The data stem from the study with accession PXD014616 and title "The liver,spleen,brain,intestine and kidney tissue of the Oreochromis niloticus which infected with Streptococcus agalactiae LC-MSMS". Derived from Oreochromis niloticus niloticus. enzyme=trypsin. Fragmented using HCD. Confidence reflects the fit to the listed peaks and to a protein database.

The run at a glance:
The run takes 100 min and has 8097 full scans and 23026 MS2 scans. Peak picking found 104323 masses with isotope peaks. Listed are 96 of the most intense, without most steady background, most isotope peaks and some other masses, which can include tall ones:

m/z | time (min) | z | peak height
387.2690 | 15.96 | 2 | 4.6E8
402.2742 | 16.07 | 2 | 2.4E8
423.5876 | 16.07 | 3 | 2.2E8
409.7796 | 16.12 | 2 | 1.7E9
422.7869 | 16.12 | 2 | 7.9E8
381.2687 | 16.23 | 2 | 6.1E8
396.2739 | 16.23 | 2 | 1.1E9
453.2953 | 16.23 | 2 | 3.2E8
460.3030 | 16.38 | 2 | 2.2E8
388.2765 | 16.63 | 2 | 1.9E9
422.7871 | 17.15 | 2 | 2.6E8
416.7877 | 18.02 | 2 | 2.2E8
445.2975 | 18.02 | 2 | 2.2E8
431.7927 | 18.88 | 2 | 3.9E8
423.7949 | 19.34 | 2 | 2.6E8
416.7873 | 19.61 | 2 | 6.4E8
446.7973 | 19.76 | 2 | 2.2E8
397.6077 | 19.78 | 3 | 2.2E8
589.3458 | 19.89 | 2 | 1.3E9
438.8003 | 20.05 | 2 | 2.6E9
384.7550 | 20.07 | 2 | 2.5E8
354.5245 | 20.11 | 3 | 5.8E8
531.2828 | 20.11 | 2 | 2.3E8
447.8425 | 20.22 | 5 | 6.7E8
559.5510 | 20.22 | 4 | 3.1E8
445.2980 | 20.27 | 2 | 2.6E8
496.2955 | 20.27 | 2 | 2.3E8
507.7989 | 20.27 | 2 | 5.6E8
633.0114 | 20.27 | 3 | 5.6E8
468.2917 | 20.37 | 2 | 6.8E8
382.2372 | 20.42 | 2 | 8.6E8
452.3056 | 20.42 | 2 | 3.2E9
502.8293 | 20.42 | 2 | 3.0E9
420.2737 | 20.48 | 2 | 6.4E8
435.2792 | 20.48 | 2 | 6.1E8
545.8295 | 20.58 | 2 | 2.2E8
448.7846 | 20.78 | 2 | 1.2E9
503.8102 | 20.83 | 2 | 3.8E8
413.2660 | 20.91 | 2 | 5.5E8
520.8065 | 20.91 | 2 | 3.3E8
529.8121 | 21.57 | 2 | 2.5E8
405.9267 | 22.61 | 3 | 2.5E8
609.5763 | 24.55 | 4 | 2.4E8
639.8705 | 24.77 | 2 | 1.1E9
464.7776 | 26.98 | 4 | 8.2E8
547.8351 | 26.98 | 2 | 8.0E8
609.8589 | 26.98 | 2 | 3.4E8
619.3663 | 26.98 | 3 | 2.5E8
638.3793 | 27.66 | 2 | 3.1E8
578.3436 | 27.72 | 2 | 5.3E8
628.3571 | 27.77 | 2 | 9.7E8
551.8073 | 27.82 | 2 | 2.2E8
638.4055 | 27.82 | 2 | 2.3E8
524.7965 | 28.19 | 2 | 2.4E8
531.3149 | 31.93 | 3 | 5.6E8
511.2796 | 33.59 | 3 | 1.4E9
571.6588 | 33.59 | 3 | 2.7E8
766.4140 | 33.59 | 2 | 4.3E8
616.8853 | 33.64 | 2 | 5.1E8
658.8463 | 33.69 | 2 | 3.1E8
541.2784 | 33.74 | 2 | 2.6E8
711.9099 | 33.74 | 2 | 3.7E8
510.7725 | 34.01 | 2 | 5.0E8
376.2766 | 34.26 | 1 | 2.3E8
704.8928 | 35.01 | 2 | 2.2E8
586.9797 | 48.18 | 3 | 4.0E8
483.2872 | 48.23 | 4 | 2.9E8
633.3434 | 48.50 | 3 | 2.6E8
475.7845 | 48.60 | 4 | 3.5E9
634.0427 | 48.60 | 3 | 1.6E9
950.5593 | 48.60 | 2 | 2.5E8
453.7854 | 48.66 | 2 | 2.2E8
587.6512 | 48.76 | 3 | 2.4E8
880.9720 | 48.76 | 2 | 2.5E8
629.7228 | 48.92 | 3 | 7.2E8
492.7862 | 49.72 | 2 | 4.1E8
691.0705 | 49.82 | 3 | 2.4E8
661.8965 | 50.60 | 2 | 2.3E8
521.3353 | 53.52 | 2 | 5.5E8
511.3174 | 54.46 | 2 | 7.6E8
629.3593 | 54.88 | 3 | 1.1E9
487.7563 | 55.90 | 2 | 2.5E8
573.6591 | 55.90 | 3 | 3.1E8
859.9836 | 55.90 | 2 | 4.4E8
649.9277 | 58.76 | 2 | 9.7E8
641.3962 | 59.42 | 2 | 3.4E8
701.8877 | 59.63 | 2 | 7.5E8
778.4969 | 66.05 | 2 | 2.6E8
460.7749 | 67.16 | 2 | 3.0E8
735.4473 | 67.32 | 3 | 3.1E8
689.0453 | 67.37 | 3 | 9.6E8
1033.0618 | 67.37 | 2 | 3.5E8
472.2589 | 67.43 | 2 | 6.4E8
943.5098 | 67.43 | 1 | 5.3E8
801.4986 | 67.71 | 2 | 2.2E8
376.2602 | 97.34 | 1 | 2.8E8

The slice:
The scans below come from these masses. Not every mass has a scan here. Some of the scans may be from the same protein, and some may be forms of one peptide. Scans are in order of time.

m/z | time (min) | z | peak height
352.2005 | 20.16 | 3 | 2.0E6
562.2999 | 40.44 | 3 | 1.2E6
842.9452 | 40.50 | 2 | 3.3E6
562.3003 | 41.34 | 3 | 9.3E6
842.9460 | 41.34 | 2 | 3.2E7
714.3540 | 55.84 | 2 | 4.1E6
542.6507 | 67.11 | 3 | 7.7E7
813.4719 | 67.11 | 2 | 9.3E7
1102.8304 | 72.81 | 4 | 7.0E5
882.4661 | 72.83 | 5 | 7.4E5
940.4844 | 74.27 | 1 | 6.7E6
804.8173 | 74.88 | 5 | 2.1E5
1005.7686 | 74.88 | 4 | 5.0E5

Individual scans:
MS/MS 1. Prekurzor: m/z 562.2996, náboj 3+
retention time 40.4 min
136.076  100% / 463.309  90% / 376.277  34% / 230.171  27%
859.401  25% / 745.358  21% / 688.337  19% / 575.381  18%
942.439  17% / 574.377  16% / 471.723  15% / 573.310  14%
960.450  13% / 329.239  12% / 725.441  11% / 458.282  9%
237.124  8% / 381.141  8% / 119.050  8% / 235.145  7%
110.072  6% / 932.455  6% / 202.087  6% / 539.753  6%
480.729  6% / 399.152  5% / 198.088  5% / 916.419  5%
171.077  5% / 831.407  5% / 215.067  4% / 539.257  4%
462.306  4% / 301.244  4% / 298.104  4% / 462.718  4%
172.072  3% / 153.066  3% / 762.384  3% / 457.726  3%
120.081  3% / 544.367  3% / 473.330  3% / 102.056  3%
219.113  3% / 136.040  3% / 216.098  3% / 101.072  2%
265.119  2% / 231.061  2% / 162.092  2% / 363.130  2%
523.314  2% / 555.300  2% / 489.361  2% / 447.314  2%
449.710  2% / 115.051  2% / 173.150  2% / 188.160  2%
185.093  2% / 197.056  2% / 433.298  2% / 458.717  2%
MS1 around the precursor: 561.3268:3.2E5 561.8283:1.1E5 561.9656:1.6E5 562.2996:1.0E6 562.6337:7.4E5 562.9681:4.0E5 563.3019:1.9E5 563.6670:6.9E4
Candidates:
1. [+229.1629]-VEDN[+0.9840]GNTYVSK[+229.1629] | firm
Identified fragments:
136.076  100% [imm(Y)] / 463.309  90% [y2] / 376.277  34% [y1] / 230.171  27% [cleaved tag]
859.401  25% [b6] / 745.358  21% [b5] / 688.337  19% [b4] / 575.381  18% [unassigned]
942.439  17% [b7-18] / 574.377  16% [unassigned] / 471.723  15% [unassigned] / 573.310  14% [b3]
960.450  13% [b7] / 329.239  12% [b1] / 725.441  11% [y4] / 458.282  9% [b2]
237.124  8% [int. TY-28] / 381.141  8% [unassigned] / 119.050  8% [unassigned] / 235.145  7% [unassigned]
110.072  6% [unassigned] / 932.455  6% [a7] / 202.087  6% [unassigned] / 539.753  6% [unassigned]
480.729  6% [unassigned] / 399.152  5% [unassigned] / 198.088  5% [int. NT-18] / 916.419  5% [unassigned]
171.077  5% [unassigned] / 831.407  5% [a6] / 215.067  4% [unassigned] / 539.257  4% [unassigned]
462.306  4% [unassigned] / 301.244  4% [a1] / 298.104  4% [unassigned] / 462.718  4% [unassigned]
172.072  3% [int. GN] / 153.066  3% [unassigned] / 762.384  3% [unassigned] / 457.726  3% [unassigned]
120.081  3% [unassigned] / 544.367  3% [y3-18] / 473.330  3% [unassigned] / 102.056  3% [imm(E)]
219.113  3% [unassigned] / 136.040  3% [unassigned] / 216.098  3% [int. NT] / 101.072  2% [unassigned]
265.119  2% [int. TY] / 231.061  2% [int. DN[+0.9840]] / 162.092  2% [unassigned] / 363.130  2% [unassigned]
523.314  2% [unassigned] / 555.300  2% [b3-18] / 489.361  2% [unassigned] / 447.314  2% [unassigned]
449.710  2% [unassigned] / 115.051  2% [unassigned] / 173.150  2% [unassigned] / 188.160  2% [unassigned]
185.093  2% [unassigned] / 197.056  2% [unassigned] / 433.298  2% [unassigned] / 458.717  2% [unassigned]

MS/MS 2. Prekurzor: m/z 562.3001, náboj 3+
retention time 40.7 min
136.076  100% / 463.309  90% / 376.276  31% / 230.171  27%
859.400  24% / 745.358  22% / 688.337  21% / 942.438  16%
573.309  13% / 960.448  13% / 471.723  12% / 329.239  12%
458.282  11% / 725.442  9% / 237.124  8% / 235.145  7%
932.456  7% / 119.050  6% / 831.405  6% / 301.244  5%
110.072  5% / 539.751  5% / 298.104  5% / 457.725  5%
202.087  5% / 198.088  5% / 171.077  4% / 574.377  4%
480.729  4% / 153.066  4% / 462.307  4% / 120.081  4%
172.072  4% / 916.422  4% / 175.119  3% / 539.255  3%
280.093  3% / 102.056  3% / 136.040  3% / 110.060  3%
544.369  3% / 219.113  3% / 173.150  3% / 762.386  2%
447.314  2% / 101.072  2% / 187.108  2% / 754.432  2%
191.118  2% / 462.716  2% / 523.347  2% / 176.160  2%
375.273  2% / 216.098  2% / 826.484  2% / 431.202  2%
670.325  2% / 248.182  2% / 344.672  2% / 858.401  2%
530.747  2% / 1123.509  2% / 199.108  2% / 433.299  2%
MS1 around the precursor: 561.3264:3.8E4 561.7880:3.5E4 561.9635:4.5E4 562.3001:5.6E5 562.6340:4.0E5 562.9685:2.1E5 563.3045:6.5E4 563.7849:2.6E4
Same precursor as scan 1 and at about the same time. The peaks in common include scan 1's b3, b4, b5, b6, b7, y1, y2 and y4.
Candidates:
1. [+229.1629]-VEDN[+0.9840]GNTYVSK[+229.1629] | firm
Identified fragments:
136.076  100% [imm(Y)] / 463.309  90% [y2] / 376.276  31% [y1] / 230.171  27% [cleaved tag]
859.400  24% [b6] / 745.358  22% [b5] / 688.337  21% [b4] / 942.438  16% [b7-18]
573.309  13% [b3] / 960.448  13% [b7] / 471.723  12% [unassigned] / 329.239  12% [b1]
458.282  11% [b2] / 725.442  9% [y4] / 237.124  8% [unassigned] / 235.145  7% [unassigned]
932.456  7% [a7] / 119.050  6% [unassigned] / 831.405  6% [a6] / 301.244  5% [a1]
110.072  5% [unassigned] / 539.751  5% [unassigned] / 298.104  5% [unassigned] / 457.725  5% [unassigned]
202.087  5% [unassigned] / 198.088  5% [int. NT-18] / 171.077  4% [unassigned] / 574.377  4% [unassigned]
480.729  4% [unassigned] / 153.066  4% [unassigned] / 462.307  4% [unassigned] / 120.081  4% [unassigned]
172.072  4% [int. GN] / 916.422  4% [unassigned] / 175.119  3% [unassigned] / 539.255  3% [unassigned]
280.093  3% [unassigned] / 102.056  3% [imm(E)] / 136.040  3% [unassigned] / 110.060  3% [unassigned]
544.369  3% [y3-18] / 219.113  3% [unassigned] / 173.150  3% [unassigned] / 762.386  2% [unassigned]
447.314  2% [unassigned] / 101.072  2% [unassigned] / 187.108  2% [int. VS] / 754.432  2% [unassigned]
191.118  2% [unassigned] / 462.716  2% [unassigned] / 523.347  2% [unassigned] / 176.160  2% [unassigned]
375.273  2% [unassigned] / 216.098  2% [int. NT] / 826.484  2% [y5] / 431.202  2% [unassigned]
670.325  2% [b4-18] / 248.182  2% [unassigned] / 344.672  2% [unassigned] / 858.401  2% [unassigned]
530.747  2% [unassigned] / 1123.509  2% [b8] / 199.108  2% [unassigned] / 433.299  2% [unassigned]

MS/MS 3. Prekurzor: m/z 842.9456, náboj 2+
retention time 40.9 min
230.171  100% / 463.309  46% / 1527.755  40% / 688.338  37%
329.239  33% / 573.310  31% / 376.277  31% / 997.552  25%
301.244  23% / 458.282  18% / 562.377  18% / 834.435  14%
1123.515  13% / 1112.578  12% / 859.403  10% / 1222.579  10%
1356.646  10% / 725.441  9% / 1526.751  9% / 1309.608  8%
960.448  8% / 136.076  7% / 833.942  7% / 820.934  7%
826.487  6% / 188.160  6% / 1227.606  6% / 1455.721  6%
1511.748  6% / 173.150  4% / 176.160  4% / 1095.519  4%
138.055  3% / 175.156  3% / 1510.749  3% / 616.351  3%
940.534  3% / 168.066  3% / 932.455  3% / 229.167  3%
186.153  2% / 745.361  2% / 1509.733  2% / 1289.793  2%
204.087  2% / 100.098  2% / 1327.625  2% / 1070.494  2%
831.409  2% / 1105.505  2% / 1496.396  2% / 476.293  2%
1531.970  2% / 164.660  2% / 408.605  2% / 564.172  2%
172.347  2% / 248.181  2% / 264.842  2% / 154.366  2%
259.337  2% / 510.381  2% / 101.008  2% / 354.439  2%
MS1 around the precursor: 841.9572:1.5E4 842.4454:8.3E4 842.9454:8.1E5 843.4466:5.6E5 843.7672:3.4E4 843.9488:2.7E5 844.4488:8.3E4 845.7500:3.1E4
The same neutral mass as scan 1, at another charge. Recurring here: that scan's b3, b4, b5, b6, b7, y1, y2 and y4.
Candidates:
1. [+229.1629]-VEDN[+0.9840]GNTYVSK[+229.1629] | firm
Identified fragments:
230.171  100% [cleaved tag] / 463.309  46% [y2] / 1527.755  40% [unassigned] / 688.338  37% [b4]
329.239  33% [b1] / 573.310  31% [b3] / 376.277  31% [y1] / 997.552  25% [y7]
301.244  23% [a1] / 458.282  18% [b2] / 562.377  18% [y3] / 834.435  14% [precursor-17^2+]
1123.515  13% [b8] / 1112.578  12% [y8] / 859.403  10% [b6] / 1222.579  10% [b9]
1356.646  10% [y10] / 725.441  9% [y4] / 1526.751  9% [unassigned] / 1309.608  8% [b10]
960.448  8% [b7] / 136.076  7% [imm(Y)] / 833.942  7% [precursor-18^2+] / 820.934  7% [unassigned]
826.487  6% [y5] / 188.160  6% [unassigned] / 1227.606  6% [y9] / 1455.721  6% [unassigned]
1511.748  6% [unassigned] / 173.150  4% [unassigned] / 176.160  4% [unassigned] / 1095.519  4% [a8]
138.055  3% [unassigned] / 175.156  3% [unassigned] / 1510.749  3% [unassigned] / 616.351  3% [unassigned]
940.534  3% [y6] / 168.066  3% [unassigned] / 932.455  3% [a7] / 229.167  3% [unassigned]
186.153  2% [unassigned] / 745.361  2% [b5] / 1509.733  2% [unassigned] / 1289.793  2% [unassigned]
204.087  2% [unassigned] / 100.098  2% [unassigned] / 1327.625  2% [unassigned] / 1070.494  2% [unassigned]
831.409  2% [a6] / 1105.505  2% [b8-18] / 1496.396  2% [unassigned] / 476.293  2% [unassigned]
1531.970  2% [unassigned] / 164.660  2% [unassigned] / 408.605  2% [unassigned] / 564.172  2% [unassigned]
172.347  2% [unassigned] / 248.181  2% [unassigned] / 264.842  2% [unassigned] / 154.366  2% [unassigned]
259.337  2% [unassigned] / 510.381  2% [unassigned] / 101.008  2% [unassigned] / 354.439  2% [unassigned]

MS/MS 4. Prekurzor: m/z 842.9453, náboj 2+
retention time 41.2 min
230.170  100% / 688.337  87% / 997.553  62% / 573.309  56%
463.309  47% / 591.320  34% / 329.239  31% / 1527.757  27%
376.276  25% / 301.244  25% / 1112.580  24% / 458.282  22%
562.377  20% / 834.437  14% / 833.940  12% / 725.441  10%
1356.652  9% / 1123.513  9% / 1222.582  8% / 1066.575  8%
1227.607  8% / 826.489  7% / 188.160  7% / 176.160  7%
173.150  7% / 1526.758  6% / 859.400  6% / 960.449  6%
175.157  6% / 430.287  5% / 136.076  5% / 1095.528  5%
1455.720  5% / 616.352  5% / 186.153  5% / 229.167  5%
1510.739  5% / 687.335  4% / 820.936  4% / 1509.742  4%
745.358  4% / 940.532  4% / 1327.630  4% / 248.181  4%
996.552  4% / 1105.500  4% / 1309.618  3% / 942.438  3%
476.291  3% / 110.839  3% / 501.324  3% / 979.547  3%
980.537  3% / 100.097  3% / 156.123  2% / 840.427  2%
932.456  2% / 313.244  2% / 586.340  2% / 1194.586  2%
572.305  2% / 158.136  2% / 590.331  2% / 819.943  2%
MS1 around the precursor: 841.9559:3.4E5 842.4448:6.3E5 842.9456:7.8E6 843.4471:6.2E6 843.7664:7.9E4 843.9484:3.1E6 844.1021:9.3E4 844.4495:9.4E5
Same precursor as scan 3 and at about the same time. Shared peaks include that scan's y3, y4, y5, y6, y7, y8, y9 and y10.
Candidates:
1. [+229.1629]-VEDN[+0.9840]GNTYVSK[+229.1629] | firm
Identified fragments:
230.170  100% [cleaved tag] / 688.337  87% [b4] / 997.553  62% [y7] / 573.309  56% [b3]
463.309  47% [y2] / 591.320  34% [unassigned] / 329.239  31% [b1] / 1527.757  27% [unassigned]
376.276  25% [y1] / 301.244  25% [a1] / 1112.580  24% [y8] / 458.282  22% [b2]
562.377  20% [y3] / 834.437  14% [precursor-17^2+] / 833.940  12% [precursor-18^2+] / 725.441  10% [y4]
1356.652  9% [y10] / 1123.513  9% [b8] / 1222.582  8% [b9] / 1066.575  8% [unassigned]
1227.607  8% [y9] / 826.489  7% [y5] / 188.160  7% [unassigned] / 176.160  7% [unassigned]
173.150  7% [unassigned] / 1526.758  6% [unassigned] / 859.400  6% [b6] / 960.449  6% [b7]
175.157  6% [unassigned] / 430.287  5% [a2] / 136.076  5% [imm(Y)] / 1095.528  5% [unassigned]
1455.720  5% [unassigned] / 616.352  5% [unassigned] / 186.153  5% [unassigned] / 229.167  5% [unassigned]
1510.739  5% [unassigned] / 687.335  4% [unassigned] / 820.936  4% [unassigned] / 1509.742  4% [unassigned]
745.358  4% [b5] / 940.532  4% [y6] / 1327.630  4% [unassigned] / 248.181  4% [unassigned]
996.552  4% [unassigned] / 1105.500  4% [b8-18] / 1309.618  3% [b10] / 942.438  3% [b7-18]
476.291  3% [unassigned] / 110.839  3% [unassigned] / 501.324  3% [unassigned] / 979.547  3% [y7-18]
980.537  3% [unassigned] / 100.097  3% [unassigned] / 156.123  2% [unassigned] / 840.427  2% [unassigned]
932.456  2% [a7] / 313.244  2% [unassigned] / 586.340  2% [unassigned] / 1194.586  2% [a9]
572.305  2% [unassigned] / 158.136  2% [unassigned] / 590.331  2% [unassigned] / 819.943  2% [unassigned]

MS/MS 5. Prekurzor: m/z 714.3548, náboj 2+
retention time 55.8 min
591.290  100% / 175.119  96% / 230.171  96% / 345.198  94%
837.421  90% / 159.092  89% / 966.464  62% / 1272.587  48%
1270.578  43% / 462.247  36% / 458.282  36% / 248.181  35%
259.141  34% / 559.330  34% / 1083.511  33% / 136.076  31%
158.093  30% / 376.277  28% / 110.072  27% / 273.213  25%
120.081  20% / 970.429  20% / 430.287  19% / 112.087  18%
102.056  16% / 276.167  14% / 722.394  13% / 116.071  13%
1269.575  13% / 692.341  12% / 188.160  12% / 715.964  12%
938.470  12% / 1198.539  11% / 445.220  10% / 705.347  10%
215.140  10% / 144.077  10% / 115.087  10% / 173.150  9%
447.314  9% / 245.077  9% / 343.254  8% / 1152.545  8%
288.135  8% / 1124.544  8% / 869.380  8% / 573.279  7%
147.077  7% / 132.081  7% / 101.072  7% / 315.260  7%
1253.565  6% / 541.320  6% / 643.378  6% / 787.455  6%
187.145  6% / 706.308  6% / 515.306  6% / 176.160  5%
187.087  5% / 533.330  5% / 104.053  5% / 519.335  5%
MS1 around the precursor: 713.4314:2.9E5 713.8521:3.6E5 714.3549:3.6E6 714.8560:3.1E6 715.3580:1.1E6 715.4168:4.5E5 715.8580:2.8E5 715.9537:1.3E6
Candidates:
1. [+229.1629]-DITYDEWTR | firm
Identified fragments:
591.290  100% [y4] / 175.119  96% [y1] / 230.171  96% [cleaved tag] / 345.198  94% [b1]
837.421  90% [b5] / 159.092  89% [imm(W)] / 966.464  62% [b6] / 1272.587  48% [unassigned]
1270.578  43% [unassigned] / 462.247  36% [y3] / 458.282  36% [b2] / 248.181  35% [unassigned]
259.141  34% [y2-17] / 559.330  34% [b3] / 1083.511  33% [y8] / 136.076  31% [imm(Y)]
158.093  30% [y1-17] / 376.277  28% [unassigned] / 110.072  27% [unassigned] / 273.213  25% [unassigned]
120.081  20% [unassigned] / 970.429  20% [y7] / 430.287  19% [a2] / 112.087  18% [imm(R-17)]
102.056  16% [imm(E)] / 276.167  14% [y2] / 722.394  13% [b4] / 116.071  13% [unassigned]
1269.575  13% [unassigned] / 692.341  12% [unassigned] / 188.160  12% [unassigned] / 715.964  12% [unassigned]
938.470  12% [a6] / 1198.539  11% [unassigned] / 445.220  10% [y3-17] / 705.347  10% [precursor-18^2+]
215.140  10% [int. IT] / 144.077  10% [unassigned] / 115.087  10% [unassigned] / 173.150  9% [unassigned]
447.314  9% [unassigned] / 245.077  9% [int. DE] / 343.254  8% [unassigned] / 1152.545  8% [b7]
288.135  8% [int. WT] / 1124.544  8% [a7] / 869.380  8% [y6] / 573.279  7% [y4-18]
147.077  7% [unassigned] / 132.081  7% [unassigned] / 101.072  7% [unassigned] / 315.260  7% [unassigned]
1253.565  6% [unassigned] / 541.320  6% [b3-18] / 643.378  6% [unassigned] / 787.455  6% [unassigned]
187.145  6% [int. IT-28] / 706.308  6% [unassigned] / 515.306  6% [unassigned] / 176.160  5% [unassigned]
187.087  5% [unassigned] / 533.330  5% [unassigned] / 104.053  5% [unassigned] / 519.335  5% [unassigned]

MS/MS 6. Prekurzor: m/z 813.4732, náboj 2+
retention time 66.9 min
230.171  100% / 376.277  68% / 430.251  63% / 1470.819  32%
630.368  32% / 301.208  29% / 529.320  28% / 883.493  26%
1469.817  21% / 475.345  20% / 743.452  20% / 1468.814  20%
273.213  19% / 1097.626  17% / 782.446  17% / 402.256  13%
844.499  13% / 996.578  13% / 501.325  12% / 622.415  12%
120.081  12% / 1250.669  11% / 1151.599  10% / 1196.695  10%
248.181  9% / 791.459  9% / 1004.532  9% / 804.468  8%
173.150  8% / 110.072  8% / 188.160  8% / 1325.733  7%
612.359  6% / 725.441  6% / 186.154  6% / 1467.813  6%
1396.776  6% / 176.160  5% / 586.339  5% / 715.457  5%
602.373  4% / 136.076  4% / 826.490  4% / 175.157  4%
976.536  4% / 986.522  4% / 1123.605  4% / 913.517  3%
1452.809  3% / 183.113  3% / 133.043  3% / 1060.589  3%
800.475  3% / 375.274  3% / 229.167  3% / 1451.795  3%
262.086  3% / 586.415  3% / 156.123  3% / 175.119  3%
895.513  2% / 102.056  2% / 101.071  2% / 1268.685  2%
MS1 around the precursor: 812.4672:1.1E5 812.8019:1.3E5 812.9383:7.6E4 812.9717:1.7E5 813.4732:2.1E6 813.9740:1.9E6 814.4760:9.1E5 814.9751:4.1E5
Candidates:
1. [+229.1629]-AEVTLTC[+57.0215]FVK[+229.1629] | firm
Identified fragments:
230.171  100% [cleaved tag] / 376.277  68% [y1] / 430.251  63% [b2] / 1470.819  32% [unassigned]
630.368  32% [b4] / 301.208  29% [b1] / 529.320  28% [b3] / 883.493  26% [y5]
1469.817  21% [unassigned] / 475.345  20% [y2] / 743.452  20% [b5] / 1468.814  20% [unassigned]
273.213  19% [a1] / 1097.626  17% [y7] / 782.446  17% [y4] / 402.256  13% [a2]
844.499  13% [b6] / 996.578  13% [y6] / 501.325  12% [a3] / 622.415  12% [y3]
120.081  12% [imm(F)] / 1250.669  11% [b9] / 1151.599  10% [b8] / 1196.695  10% [y8]
248.181  9% [unassigned] / 791.459  9% [unassigned] / 1004.532  9% [b7] / 804.468  8% [precursor-18^2+]
173.150  8% [unassigned] / 110.072  8% [unassigned] / 188.160  8% [unassigned] / 1325.733  7% [y9]
612.359  6% [b4-18] / 725.441  6% [b5-18] / 186.154  6% [unassigned] / 1467.813  6% [unassigned]
1396.776  6% [unassigned] / 176.160  5% [unassigned] / 586.339  5% [unassigned] / 715.457  5% [a5]
602.373  4% [a4] / 136.076  4% [unassigned] / 826.490  4% [b6-18] / 175.157  4% [unassigned]
976.536  4% [a7] / 986.522  4% [b7-18] / 1123.605  4% [a8] / 913.517  3% [unassigned]
1452.809  3% [unassigned] / 183.113  3% [unassigned] / 133.043  3% [imm(C(cam))] / 1060.589  3% [unassigned]
800.475  3% [unassigned] / 375.274  3% [unassigned] / 229.167  3% [unassigned] / 1451.795  3% [unassigned]
262.086  3% [int. TC[+57.0215]] / 586.415  3% [unassigned] / 156.123  3% [unassigned] / 175.119  3% [unassigned]
895.513  2% [unassigned] / 102.056  2% [imm(E)] / 101.071  2% [unassigned] / 1268.685  2% [unassigned]

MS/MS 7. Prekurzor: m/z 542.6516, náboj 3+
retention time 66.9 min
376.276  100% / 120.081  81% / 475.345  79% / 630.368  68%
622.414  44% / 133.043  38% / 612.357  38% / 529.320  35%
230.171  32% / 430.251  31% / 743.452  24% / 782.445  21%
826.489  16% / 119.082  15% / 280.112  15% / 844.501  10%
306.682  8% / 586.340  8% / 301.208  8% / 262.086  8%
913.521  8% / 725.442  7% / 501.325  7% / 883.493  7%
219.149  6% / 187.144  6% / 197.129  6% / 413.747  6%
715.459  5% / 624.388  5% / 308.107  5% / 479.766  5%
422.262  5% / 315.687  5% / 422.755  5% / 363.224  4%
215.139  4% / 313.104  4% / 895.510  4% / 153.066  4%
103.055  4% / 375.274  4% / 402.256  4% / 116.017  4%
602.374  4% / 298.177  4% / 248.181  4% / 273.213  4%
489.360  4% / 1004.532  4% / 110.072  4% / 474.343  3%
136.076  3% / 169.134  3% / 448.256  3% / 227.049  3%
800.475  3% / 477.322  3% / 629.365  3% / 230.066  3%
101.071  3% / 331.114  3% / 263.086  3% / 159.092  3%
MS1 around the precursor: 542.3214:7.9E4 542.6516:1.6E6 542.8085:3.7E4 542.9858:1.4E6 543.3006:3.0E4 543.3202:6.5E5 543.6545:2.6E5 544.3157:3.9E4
The same neutral mass as scan 6, in a different charge state and at about the same time. Recurring here: scan 6's b5, b6, b7, y1, y2, y3, y4 and y5.
Candidates:
1. [+229.1629]-AEVTLTC[+57.0215]FVK[+229.1629] | firm
Identified fragments:
376.276  100% [y1] / 120.081  81% [imm(F)] / 475.345  79% [y2] / 630.368  68% [b4]
622.414  44% [y3] / 133.043  38% [imm(C(cam))] / 612.357  38% [b4-18] / 529.320  35% [b3]
230.171  32% [cleaved tag] / 430.251  31% [b2] / 743.452  24% [b5] / 782.445  21% [y4]
826.489  16% [b6-18] / 119.082  15% [unassigned] / 280.112  15% [int. C[+57.0215]F-28] / 844.501  10% [b6]
306.682  8% [unassigned] / 586.340  8% [unassigned] / 301.208  8% [b1] / 262.086  8% [int. TC[+57.0215]]
913.521  8% [unassigned] / 725.442  7% [b5-18] / 501.325  7% [a3] / 883.493  7% [y5]
219.149  6% [unassigned] / 187.144  6% [int. TL-28] / 197.129  6% [int. TL-18] / 413.747  6% [unassigned]
715.459  5% [a5] / 624.388  5% [unassigned] / 308.107  5% [int. C[+57.0215]F] / 479.766  5% [unassigned]
422.262  5% [unassigned] / 315.687  5% [unassigned] / 422.755  5% [unassigned] / 363.224  4% [unassigned]
215.139  4% [int. TL] / 313.104  4% [unassigned] / 895.510  4% [unassigned] / 153.066  4% [unassigned]
103.055  4% [unassigned] / 375.274  4% [unassigned] / 402.256  4% [a2] / 116.017  4% [unassigned]
602.374  4% [a4] / 298.177  4% [unassigned] / 248.181  4% [unassigned] / 273.213  4% [a1]
489.360  4% [unassigned] / 1004.532  4% [b7] / 110.072  4% [unassigned] / 474.343  3% [unassigned]
136.076  3% [unassigned] / 169.134  3% [unassigned] / 448.256  3% [unassigned] / 227.049  3% [unassigned]
800.475  3% [unassigned] / 477.322  3% [unassigned] / 629.365  3% [unassigned] / 230.066  3% [unassigned]
101.071  3% [unassigned] / 331.114  3% [unassigned] / 263.086  3% [unassigned] / 159.092  3% [unassigned]

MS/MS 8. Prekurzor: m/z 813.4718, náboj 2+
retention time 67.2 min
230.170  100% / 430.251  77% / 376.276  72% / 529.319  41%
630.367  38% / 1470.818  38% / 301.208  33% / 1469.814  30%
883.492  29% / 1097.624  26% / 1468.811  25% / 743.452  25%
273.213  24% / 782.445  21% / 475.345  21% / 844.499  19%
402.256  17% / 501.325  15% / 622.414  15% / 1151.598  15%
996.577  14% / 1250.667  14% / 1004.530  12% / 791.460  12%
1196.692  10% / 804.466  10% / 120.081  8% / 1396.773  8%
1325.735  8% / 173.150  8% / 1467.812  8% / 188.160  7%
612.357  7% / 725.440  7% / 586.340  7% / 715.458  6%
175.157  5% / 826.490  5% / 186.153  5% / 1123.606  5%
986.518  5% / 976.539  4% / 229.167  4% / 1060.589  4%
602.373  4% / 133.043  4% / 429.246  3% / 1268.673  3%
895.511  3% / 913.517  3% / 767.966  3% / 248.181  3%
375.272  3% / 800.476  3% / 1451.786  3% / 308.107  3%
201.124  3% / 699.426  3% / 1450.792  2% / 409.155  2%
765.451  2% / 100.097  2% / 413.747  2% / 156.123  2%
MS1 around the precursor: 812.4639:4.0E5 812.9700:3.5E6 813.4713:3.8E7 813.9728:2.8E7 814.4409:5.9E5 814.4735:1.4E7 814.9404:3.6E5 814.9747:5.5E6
The same precursor as scan 6 and at about the same time. Shared peaks include scan 6's y2, y3, y4, y5, y6, y7, y8 and y9.
Candidates:
1. [+229.1629]-AEVTLTC[+57.0215]FVK[+229.1629] | firm
Identified fragments:
230.170  100% [cleaved tag] / 430.251  77% [b2] / 376.276  72% [y1] / 529.319  41% [b3]
630.367  38% [b4] / 1470.818  38% [unassigned] / 301.208  33% [b1] / 1469.814  30% [unassigned]
883.492  29% [y5] / 1097.624  26% [y7] / 1468.811  25% [unassigned] / 743.452  25% [b5]
273.213  24% [a1] / 782.445  21% [y4] / 475.345  21% [y2] / 844.499  19% [b6]
402.256  17% [a2] / 501.325  15% [a3] / 622.414  15% [y3] / 1151.598  15% [b8]
996.577  14% [y6] / 1250.667  14% [b9] / 1004.530  12% [b7] / 791.460  12% [unassigned]
1196.692  10% [y8] / 804.466  10% [precursor-18^2+] / 120.081  8% [imm(F)] / 1396.773  8% [unassigned]
1325.735  8% [y9] / 173.150  8% [unassigned] / 1467.812  8% [unassigned] / 188.160  7% [unassigned]
612.357  7% [b4-18] / 725.440  7% [b5-18] / 586.340  7% [unassigned] / 715.458  6% [a5]
175.157  5% [unassigned] / 826.490  5% [b6-18] / 186.153  5% [unassigned] / 1123.606  5% [a8]
986.518  5% [b7-18] / 976.539  4% [a7] / 229.167  4% [unassigned] / 1060.589  4% [unassigned]
602.373  4% [a4] / 133.043  4% [imm(C(cam))] / 429.246  3% [unassigned] / 1268.673  3% [unassigned]
895.511  3% [unassigned] / 913.517  3% [unassigned] / 767.966  3% [unassigned] / 248.181  3% [unassigned]
375.272  3% [unassigned] / 800.476  3% [unassigned] / 1451.786  3% [unassigned] / 308.107  3% [int. C[+57.0215]F]
201.124  3% [int. VT] / 699.426  3% [unassigned] / 1450.792  2% [unassigned] / 409.155  2% [int. TC[+57.0215]F]
765.451  2% [unassigned] / 100.097  2% [unassigned] / 413.747  2% [unassigned] / 156.123  2% [unassigned]

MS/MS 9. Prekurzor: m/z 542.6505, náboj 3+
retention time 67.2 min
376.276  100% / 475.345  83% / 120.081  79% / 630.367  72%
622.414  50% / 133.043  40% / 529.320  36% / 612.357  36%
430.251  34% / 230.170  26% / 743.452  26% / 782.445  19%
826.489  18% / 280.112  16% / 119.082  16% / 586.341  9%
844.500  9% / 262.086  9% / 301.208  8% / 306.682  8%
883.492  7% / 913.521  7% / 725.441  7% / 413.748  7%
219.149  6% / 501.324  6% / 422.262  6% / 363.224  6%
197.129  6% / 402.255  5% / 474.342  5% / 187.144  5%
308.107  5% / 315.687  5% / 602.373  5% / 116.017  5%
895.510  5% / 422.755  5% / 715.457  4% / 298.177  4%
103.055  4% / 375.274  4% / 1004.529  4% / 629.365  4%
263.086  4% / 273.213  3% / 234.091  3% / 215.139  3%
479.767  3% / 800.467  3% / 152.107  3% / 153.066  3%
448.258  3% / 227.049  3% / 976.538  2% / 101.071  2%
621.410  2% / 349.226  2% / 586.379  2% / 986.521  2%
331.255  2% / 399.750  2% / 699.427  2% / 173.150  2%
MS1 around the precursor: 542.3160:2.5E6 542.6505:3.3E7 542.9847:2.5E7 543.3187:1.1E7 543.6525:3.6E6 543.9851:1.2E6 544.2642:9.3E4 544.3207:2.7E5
The same neutral mass as scan 8, at another charge and at about the same time. Recurring here: that scan's b5, b6, b7, y1, y2, y3, y4 and y5.
Candidates:
1. [+229.1629]-AEVTLTC[+57.0215]FVK[+229.1629] | firm
Identified fragments:
376.276  100% [y1] / 475.345  83% [y2] / 120.081  79% [imm(F)] / 630.367  72% [b4]
622.414  50% [y3] / 133.043  40% [imm(C(cam))] / 529.320  36% [b3] / 612.357  36% [b4-18]
430.251  34% [b2] / 230.170  26% [cleaved tag] / 743.452  26% [b5] / 782.445  19% [y4]
826.489  18% [b6-18] / 280.112  16% [int. C[+57.0215]F-28] / 119.082  16% [unassigned] / 586.341  9% [unassigned]
844.500  9% [b6] / 262.086  9% [int. TC[+57.0215]] / 301.208  8% [b1] / 306.682  8% [unassigned]
883.492  7% [y5] / 913.521  7% [unassigned] / 725.441  7% [b5-18] / 413.748  7% [unassigned]
219.149  6% [unassigned] / 501.324  6% [a3] / 422.262  6% [unassigned] / 363.224  6% [unassigned]
197.129  6% [int. TL-18] / 402.255  5% [a2] / 474.342  5% [unassigned] / 187.144  5% [int. TL-28]
308.107  5% [int. C[+57.0215]F] / 315.687  5% [unassigned] / 602.373  5% [a4] / 116.017  5% [unassigned]
895.510  5% [unassigned] / 422.755  5% [unassigned] / 715.457  4% [a5] / 298.177  4% [unassigned]
103.055  4% [unassigned] / 375.274  4% [unassigned] / 1004.529  4% [b7] / 629.365  4% [unassigned]
263.086  4% [unassigned] / 273.213  3% [a1] / 234.091  3% [int. TC[+57.0215]-28] / 215.139  3% [int. TL]
479.767  3% [unassigned] / 800.467  3% [unassigned] / 152.107  3% [unassigned] / 153.066  3% [unassigned]
448.258  3% [unassigned] / 227.049  3% [unassigned] / 976.538  2% [a7] / 101.071  2% [unassigned]
621.410  2% [unassigned] / 349.226  2% [unassigned] / 586.379  2% [unassigned] / 986.521  2% [b7-18]
331.255  2% [unassigned] / 399.750  2% [unassigned] / 699.427  2% [unassigned] / 173.150  2% [unassigned]

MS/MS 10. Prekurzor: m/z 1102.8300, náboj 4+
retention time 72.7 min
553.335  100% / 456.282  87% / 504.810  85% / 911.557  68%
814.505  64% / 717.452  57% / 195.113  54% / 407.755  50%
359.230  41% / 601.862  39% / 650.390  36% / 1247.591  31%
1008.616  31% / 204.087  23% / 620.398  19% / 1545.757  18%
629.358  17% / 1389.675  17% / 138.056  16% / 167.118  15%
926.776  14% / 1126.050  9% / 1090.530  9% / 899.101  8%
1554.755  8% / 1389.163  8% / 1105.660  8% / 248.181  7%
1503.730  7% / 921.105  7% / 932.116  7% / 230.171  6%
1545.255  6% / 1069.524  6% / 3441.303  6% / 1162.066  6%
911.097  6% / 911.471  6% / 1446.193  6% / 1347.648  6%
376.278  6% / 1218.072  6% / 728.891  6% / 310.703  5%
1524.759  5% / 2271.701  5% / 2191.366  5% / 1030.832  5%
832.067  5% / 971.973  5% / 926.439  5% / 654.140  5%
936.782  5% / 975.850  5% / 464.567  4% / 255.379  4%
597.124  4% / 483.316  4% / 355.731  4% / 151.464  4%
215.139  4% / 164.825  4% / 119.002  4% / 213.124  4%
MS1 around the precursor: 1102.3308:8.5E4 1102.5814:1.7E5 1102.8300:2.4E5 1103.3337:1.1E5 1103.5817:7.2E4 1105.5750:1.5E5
Candidates:
1. [+229.1629]-RQDWNAQQN[+0.9840]LQC[+57.0215]AVTHAAGNAQTIVTPPPPPPPPFK[+229.1629] picked at isotope +2 | speculative
2. [+229.1629]-RQDWNAQQNLQC[+57.0215]AVTHAAGN[+0.9840]AQTIVTPPPPPPPPFK[+229.1629] picked at isotope +2 | speculative
3. [+229.1629]-RQDWN[+0.9840]AQQNLQC[+57.0215]AVTHAAGNAQTIVTPPPPPPPPFK[+229.1629] picked at isotope +2 | speculative
4. [+229.1629]-RQDWNAQ[+0.9840]QNLQC[+57.0215]AVTHAAGNAQTIVTPPPPPPPPFK[+229.1629] picked at isotope +2 | speculative
Identified fragments, assuming the first:
553.335  100% [y8^2+] / 456.282  87% [y6^2+] / 504.810  85% [y7^2+] / 911.557  68% [y6]
814.505  64% [y5] / 717.452  57% [y4] / 195.113  54% [int. PP] / 407.755  50% [y5^2+]
359.230  41% [y4^2+] / 601.862  39% [y9^2+] / 650.390  36% [y10^2+] / 1247.591  31% [b20^2+]
1008.616  31% [y7] / 204.087  23% [unassigned] / 620.398  19% [y3] / 1545.757  18% [b26-17^2+]
629.358  17% [b3] / 1389.675  17% [b23-17^2+ M+1] / 138.056  16% [unassigned] / 167.118  15% [int. PP-28]
926.776  14% [unassigned] / 1126.050  9% [unassigned] / 1090.530  9% [unassigned] / 899.101  8% [unassigned]
1554.755  8% [unassigned] / 1389.163  8% [b23-17^2+] / 1105.660  8% [y8] / 248.181  7% [unassigned]
1503.730  7% [unassigned] / 921.105  7% [unassigned] / 932.116  7% [b23^3+] / 230.171  6% [cleaved tag]
1545.255  6% [b26-18^2+] / 1069.524  6% [unassigned] / 3441.303  6% [unassigned] / 1162.066  6% [b18^2+]
911.097  6% [unassigned] / 911.471  6% [b5-18] / 1446.193  6% [unassigned] / 1347.648  6% [unassigned]
376.278  6% [y1] / 1218.072  6% [unassigned] / 728.891  6% [unassigned] / 310.703  5% [y3^2+]
1524.759  5% [unassigned] / 2271.701  5% [unassigned] / 2191.366  5% [unassigned] / 1030.832  5% [unassigned]
832.067  5% [b20^3+] / 971.973  5% [b14^2+] / 926.439  5% [unassigned] / 654.140  5% [unassigned]
936.782  5% [unassigned] / 975.850  5% [unassigned] / 464.567  4% [unassigned] / 255.379  4% [unassigned]
597.124  4% [unassigned] / 483.316  4% [unassigned] / 355.731  4% [unassigned] / 151.464  4% [unassigned]
215.139  4% [int. TI] / 164.825  4% [unassigned] / 119.002  4% [unassigned] / 213.124  4% [unassigned]

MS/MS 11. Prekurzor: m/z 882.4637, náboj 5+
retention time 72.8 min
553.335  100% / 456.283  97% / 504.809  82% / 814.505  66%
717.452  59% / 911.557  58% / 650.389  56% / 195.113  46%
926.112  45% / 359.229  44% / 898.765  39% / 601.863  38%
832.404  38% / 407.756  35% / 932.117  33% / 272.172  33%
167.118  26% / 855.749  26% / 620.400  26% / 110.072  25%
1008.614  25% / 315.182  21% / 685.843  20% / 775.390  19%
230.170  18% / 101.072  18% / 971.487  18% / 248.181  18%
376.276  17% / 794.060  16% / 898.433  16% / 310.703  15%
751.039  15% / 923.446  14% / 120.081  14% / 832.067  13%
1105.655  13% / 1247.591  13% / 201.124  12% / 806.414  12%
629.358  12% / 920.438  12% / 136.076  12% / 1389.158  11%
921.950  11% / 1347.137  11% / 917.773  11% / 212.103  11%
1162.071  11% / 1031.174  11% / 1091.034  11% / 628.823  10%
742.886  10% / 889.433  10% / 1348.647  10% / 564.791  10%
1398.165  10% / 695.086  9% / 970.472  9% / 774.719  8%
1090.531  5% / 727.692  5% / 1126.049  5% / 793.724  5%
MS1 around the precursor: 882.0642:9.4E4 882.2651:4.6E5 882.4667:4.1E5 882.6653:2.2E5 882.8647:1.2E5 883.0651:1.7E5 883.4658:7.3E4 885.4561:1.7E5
Candidates:
1. [+229.1629]-RQDWNAQQNLQC[+57.0215]AVTHAAGN[+0.9840]AQTIVTPPPPPPPPFK[+229.1629] picked at isotope +2 | good
Identified fragments:
553.335  100% [y8^2+] / 456.283  97% [y6^2+] / 504.809  82% [y7^2+] / 814.505  66% [y5]
717.452  59% [y4] / 911.557  58% [y6] / 650.389  56% [y10^2+] / 195.113  46% [int. PP]
926.112  45% [unassigned] / 359.229  44% [y4^2+] / 898.765  39% [b22^3+ M+1] / 601.863  38% [y9^2+]
832.404  38% [b20^3+ M+1] / 407.756  35% [y5^2+] / 932.117  33% [b23^3+] / 272.172  33% [unassigned]
167.118  26% [int. PP-28] / 855.749  26% [b21^3+] / 620.400  26% [y3] / 110.072  25% [imm(H)]
1008.614  25% [y7] / 315.182  21% [b3^2+] / 685.843  20% [b9^2+] / 775.390  19% [unassigned]
230.170  18% [cleaved tag] / 101.072  18% [imm(Q)] / 971.487  18% [b14^2+] / 248.181  18% [unassigned]
376.276  17% [y1] / 794.060  16% [b19^3+ M+1] / 898.433  16% [b22^3+] / 310.703  15% [y3^2+]
751.039  15% [b17^3+] / 923.446  14% [unassigned] / 120.081  14% [imm(F)] / 832.067  13% [b20^3+]
1105.655  13% [y8] / 1247.591  13% [b20^2+] / 201.124  12% [int. VT] / 806.414  12% [b11^2+]
629.358  12% [b3] / 920.438  12% [unassigned] / 136.076  12% [unassigned] / 1389.158  11% [b23-17^2+]
921.950  11% [b13^2+] / 1347.137  11% [b22^2+] / 917.773  11% [unassigned] / 212.103  11% [unassigned]
1162.071  11% [unassigned] / 1031.174  11% [unassigned] / 1091.034  11% [b16^2+ M+1] / 628.823  10% [b8^2+]
742.886  10% [unassigned] / 889.433  10% [unassigned] / 1348.647  10% [unassigned] / 564.791  10% [b7^2+]
1398.165  10% [unassigned] / 695.086  9% [unassigned] / 970.472  9% [unassigned] / 774.719  8% [b18^3+]
1090.531  5% [b16^2+] / 727.692  5% [unassigned] / 1126.049  5% [b17^2+] / 793.724  5% [b19^3+]

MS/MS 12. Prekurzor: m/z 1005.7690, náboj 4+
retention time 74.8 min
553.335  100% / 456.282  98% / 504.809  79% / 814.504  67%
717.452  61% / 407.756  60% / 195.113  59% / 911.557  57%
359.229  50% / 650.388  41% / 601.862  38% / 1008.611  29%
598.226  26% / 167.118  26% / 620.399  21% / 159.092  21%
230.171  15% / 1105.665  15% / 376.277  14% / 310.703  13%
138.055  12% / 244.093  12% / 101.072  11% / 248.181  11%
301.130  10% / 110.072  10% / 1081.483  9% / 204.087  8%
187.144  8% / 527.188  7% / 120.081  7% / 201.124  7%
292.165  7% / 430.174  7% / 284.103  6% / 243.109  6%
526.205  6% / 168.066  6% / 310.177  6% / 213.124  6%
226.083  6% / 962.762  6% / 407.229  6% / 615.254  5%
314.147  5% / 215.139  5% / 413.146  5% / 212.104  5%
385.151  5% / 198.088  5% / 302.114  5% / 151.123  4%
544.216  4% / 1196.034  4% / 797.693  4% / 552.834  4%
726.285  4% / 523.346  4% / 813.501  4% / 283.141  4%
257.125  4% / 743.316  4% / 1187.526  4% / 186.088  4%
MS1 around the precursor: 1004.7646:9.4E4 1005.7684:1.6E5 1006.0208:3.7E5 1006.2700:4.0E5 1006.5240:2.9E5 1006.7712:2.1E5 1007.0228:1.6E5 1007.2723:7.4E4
Candidates:
1. QDWNAQQNLQC[+57.0215]AVTHAAGNAQTIVTPPPPPPPPFK[+229.1629] | good
Identified fragments:
553.335  100% [y8^2+] / 456.282  98% [y6^2+] / 504.809  79% [y7^2+] / 814.504  67% [y5]
717.452  61% [y4] / 407.756  60% [y5^2+] / 195.113  59% [int. PP] / 911.557  57% [y6]
359.229  50% [y4^2+] / 650.388  41% [y10^2+] / 601.862  38% [y9^2+] / 1008.611  29% [y7]
598.226  26% [b5-17] / 167.118  26% [int. PP-28] / 620.399  21% [y3] / 159.092  21% [imm(W)]
230.171  15% [cleaved tag] / 1105.665  15% [y8] / 376.277  14% [y1] / 310.703  13% [y3^2+]
138.055  12% [unassigned] / 244.093  12% [b2] / 101.072  11% [a1] / 248.181  11% [unassigned]
301.130  10% [int. WN] / 110.072  10% [imm(H)] / 1081.483  9% [unassigned] / 204.087  8% [unassigned]
187.144  8% [int. TI-28] / 527.188  7% [b4-17] / 120.081  7% [imm(F)] / 201.124  7% [int. VT]
292.165  7% [int. PPP] / 430.174  7% [b3] / 284.103  6% [unassigned] / 243.109  6% [int. QN]
526.205  6% [b4-18] / 168.066  6% [unassigned] / 310.177  6% [unassigned] / 213.124  6% [unassigned]
226.083  6% [b2-18] / 962.762  6% [unassigned] / 407.229  6% [unassigned] / 615.254  5% [b5]
314.147  5% [int. NAQ] / 215.139  5% [int. TI] / 413.146  5% [b3-17] / 212.104  5% [unassigned]
385.151  5% [unassigned] / 198.088  5% [unassigned] / 302.114  5% [int. DW] / 151.123  4% [unassigned]
544.216  4% [b4] / 1196.034  4% [b22-17^2+] / 797.693  4% [unassigned] / 552.834  4% [unassigned]
726.285  4% [b6-17] / 523.346  4% [y2] / 813.501  4% [unassigned] / 283.141  4% [unassigned]
257.125  4% [int. QQ] / 743.316  4% [b6] / 1187.526  4% [unassigned] / 186.088  4% [int. NA]

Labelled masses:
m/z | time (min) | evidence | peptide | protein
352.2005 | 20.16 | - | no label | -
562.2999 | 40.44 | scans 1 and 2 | [+229.1629]-VEDN[+0.9840]GNTYVSK[+229.1629] | IgM heavy chain secreted form (A0A126CRL5)
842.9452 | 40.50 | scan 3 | [+229.1629]-VEDN[+0.9840]GNTYVSK[+229.1629] | IgM heavy chain secreted form (A0A126CRL5)
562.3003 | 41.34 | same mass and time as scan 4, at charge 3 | [+229.1629]-VEDN[+0.9840]GNTYVSK[+229.1629] | IgM heavy chain secreted form (A0A126CRL5)
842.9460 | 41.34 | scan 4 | [+229.1629]-VEDN[+0.9840]GNTYVSK[+229.1629] | IgM heavy chain secreted form (A0A126CRL5)
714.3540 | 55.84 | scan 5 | [+229.1629]-DITYDEWTR | IgM heavy chain secreted form (A0A126CRL5)
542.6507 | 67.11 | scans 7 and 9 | [+229.1629]-AEVTLTC[+57.0215]FVK[+229.1629] | IgM heavy chain secreted form (A0A126CRL5)
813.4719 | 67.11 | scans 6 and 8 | [+229.1629]-AEVTLTC[+57.0215]FVK[+229.1629] | IgM heavy chain secreted form (A0A126CRL5)
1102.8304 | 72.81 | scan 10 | [+229.1629]-RQDWNAQQN[+0.9840]LQC[+57.0215]AVTHAAGNAQTIVTPPPPPPPPFK[+229.1629] picked at isotope +2 (only a guess) | IgM heavy chain secreted form (A0A126CRL5), if the peptide is right
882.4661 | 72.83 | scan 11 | [+229.1629]-RQDWNAQQNLQC[+57.0215]AVTHAAGN[+0.9840]AQTIVTPPPPPPPPFK[+229.1629] picked at isotope +2 | IgM heavy chain secreted form (A0A126CRL5)
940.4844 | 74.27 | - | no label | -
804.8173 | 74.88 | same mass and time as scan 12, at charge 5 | QDWNAQQNLQC[+57.0215]AVTHAAGNAQTIVTPPPPPPPPFK[+229.1629] | IgM heavy chain secreted form (A0A126CRL5)
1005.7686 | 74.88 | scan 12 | QDWNAQQNLQC[+57.0215]AVTHAAGNAQTIVTPPPPPPPPFK[+229.1629] | IgM heavy chain secreted form (A0A126CRL5)

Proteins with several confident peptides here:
- Scans 1, 2, 3, 4, 5, 6, 7, 8, 9, 11 and 12: 5 peptides of IgM heavy chain secreted form (A0A126CRL5). These scans cover residues 207-242, 404-414, 416-424 and 470-479 of its 580 residues. Scan 10 may belong here too.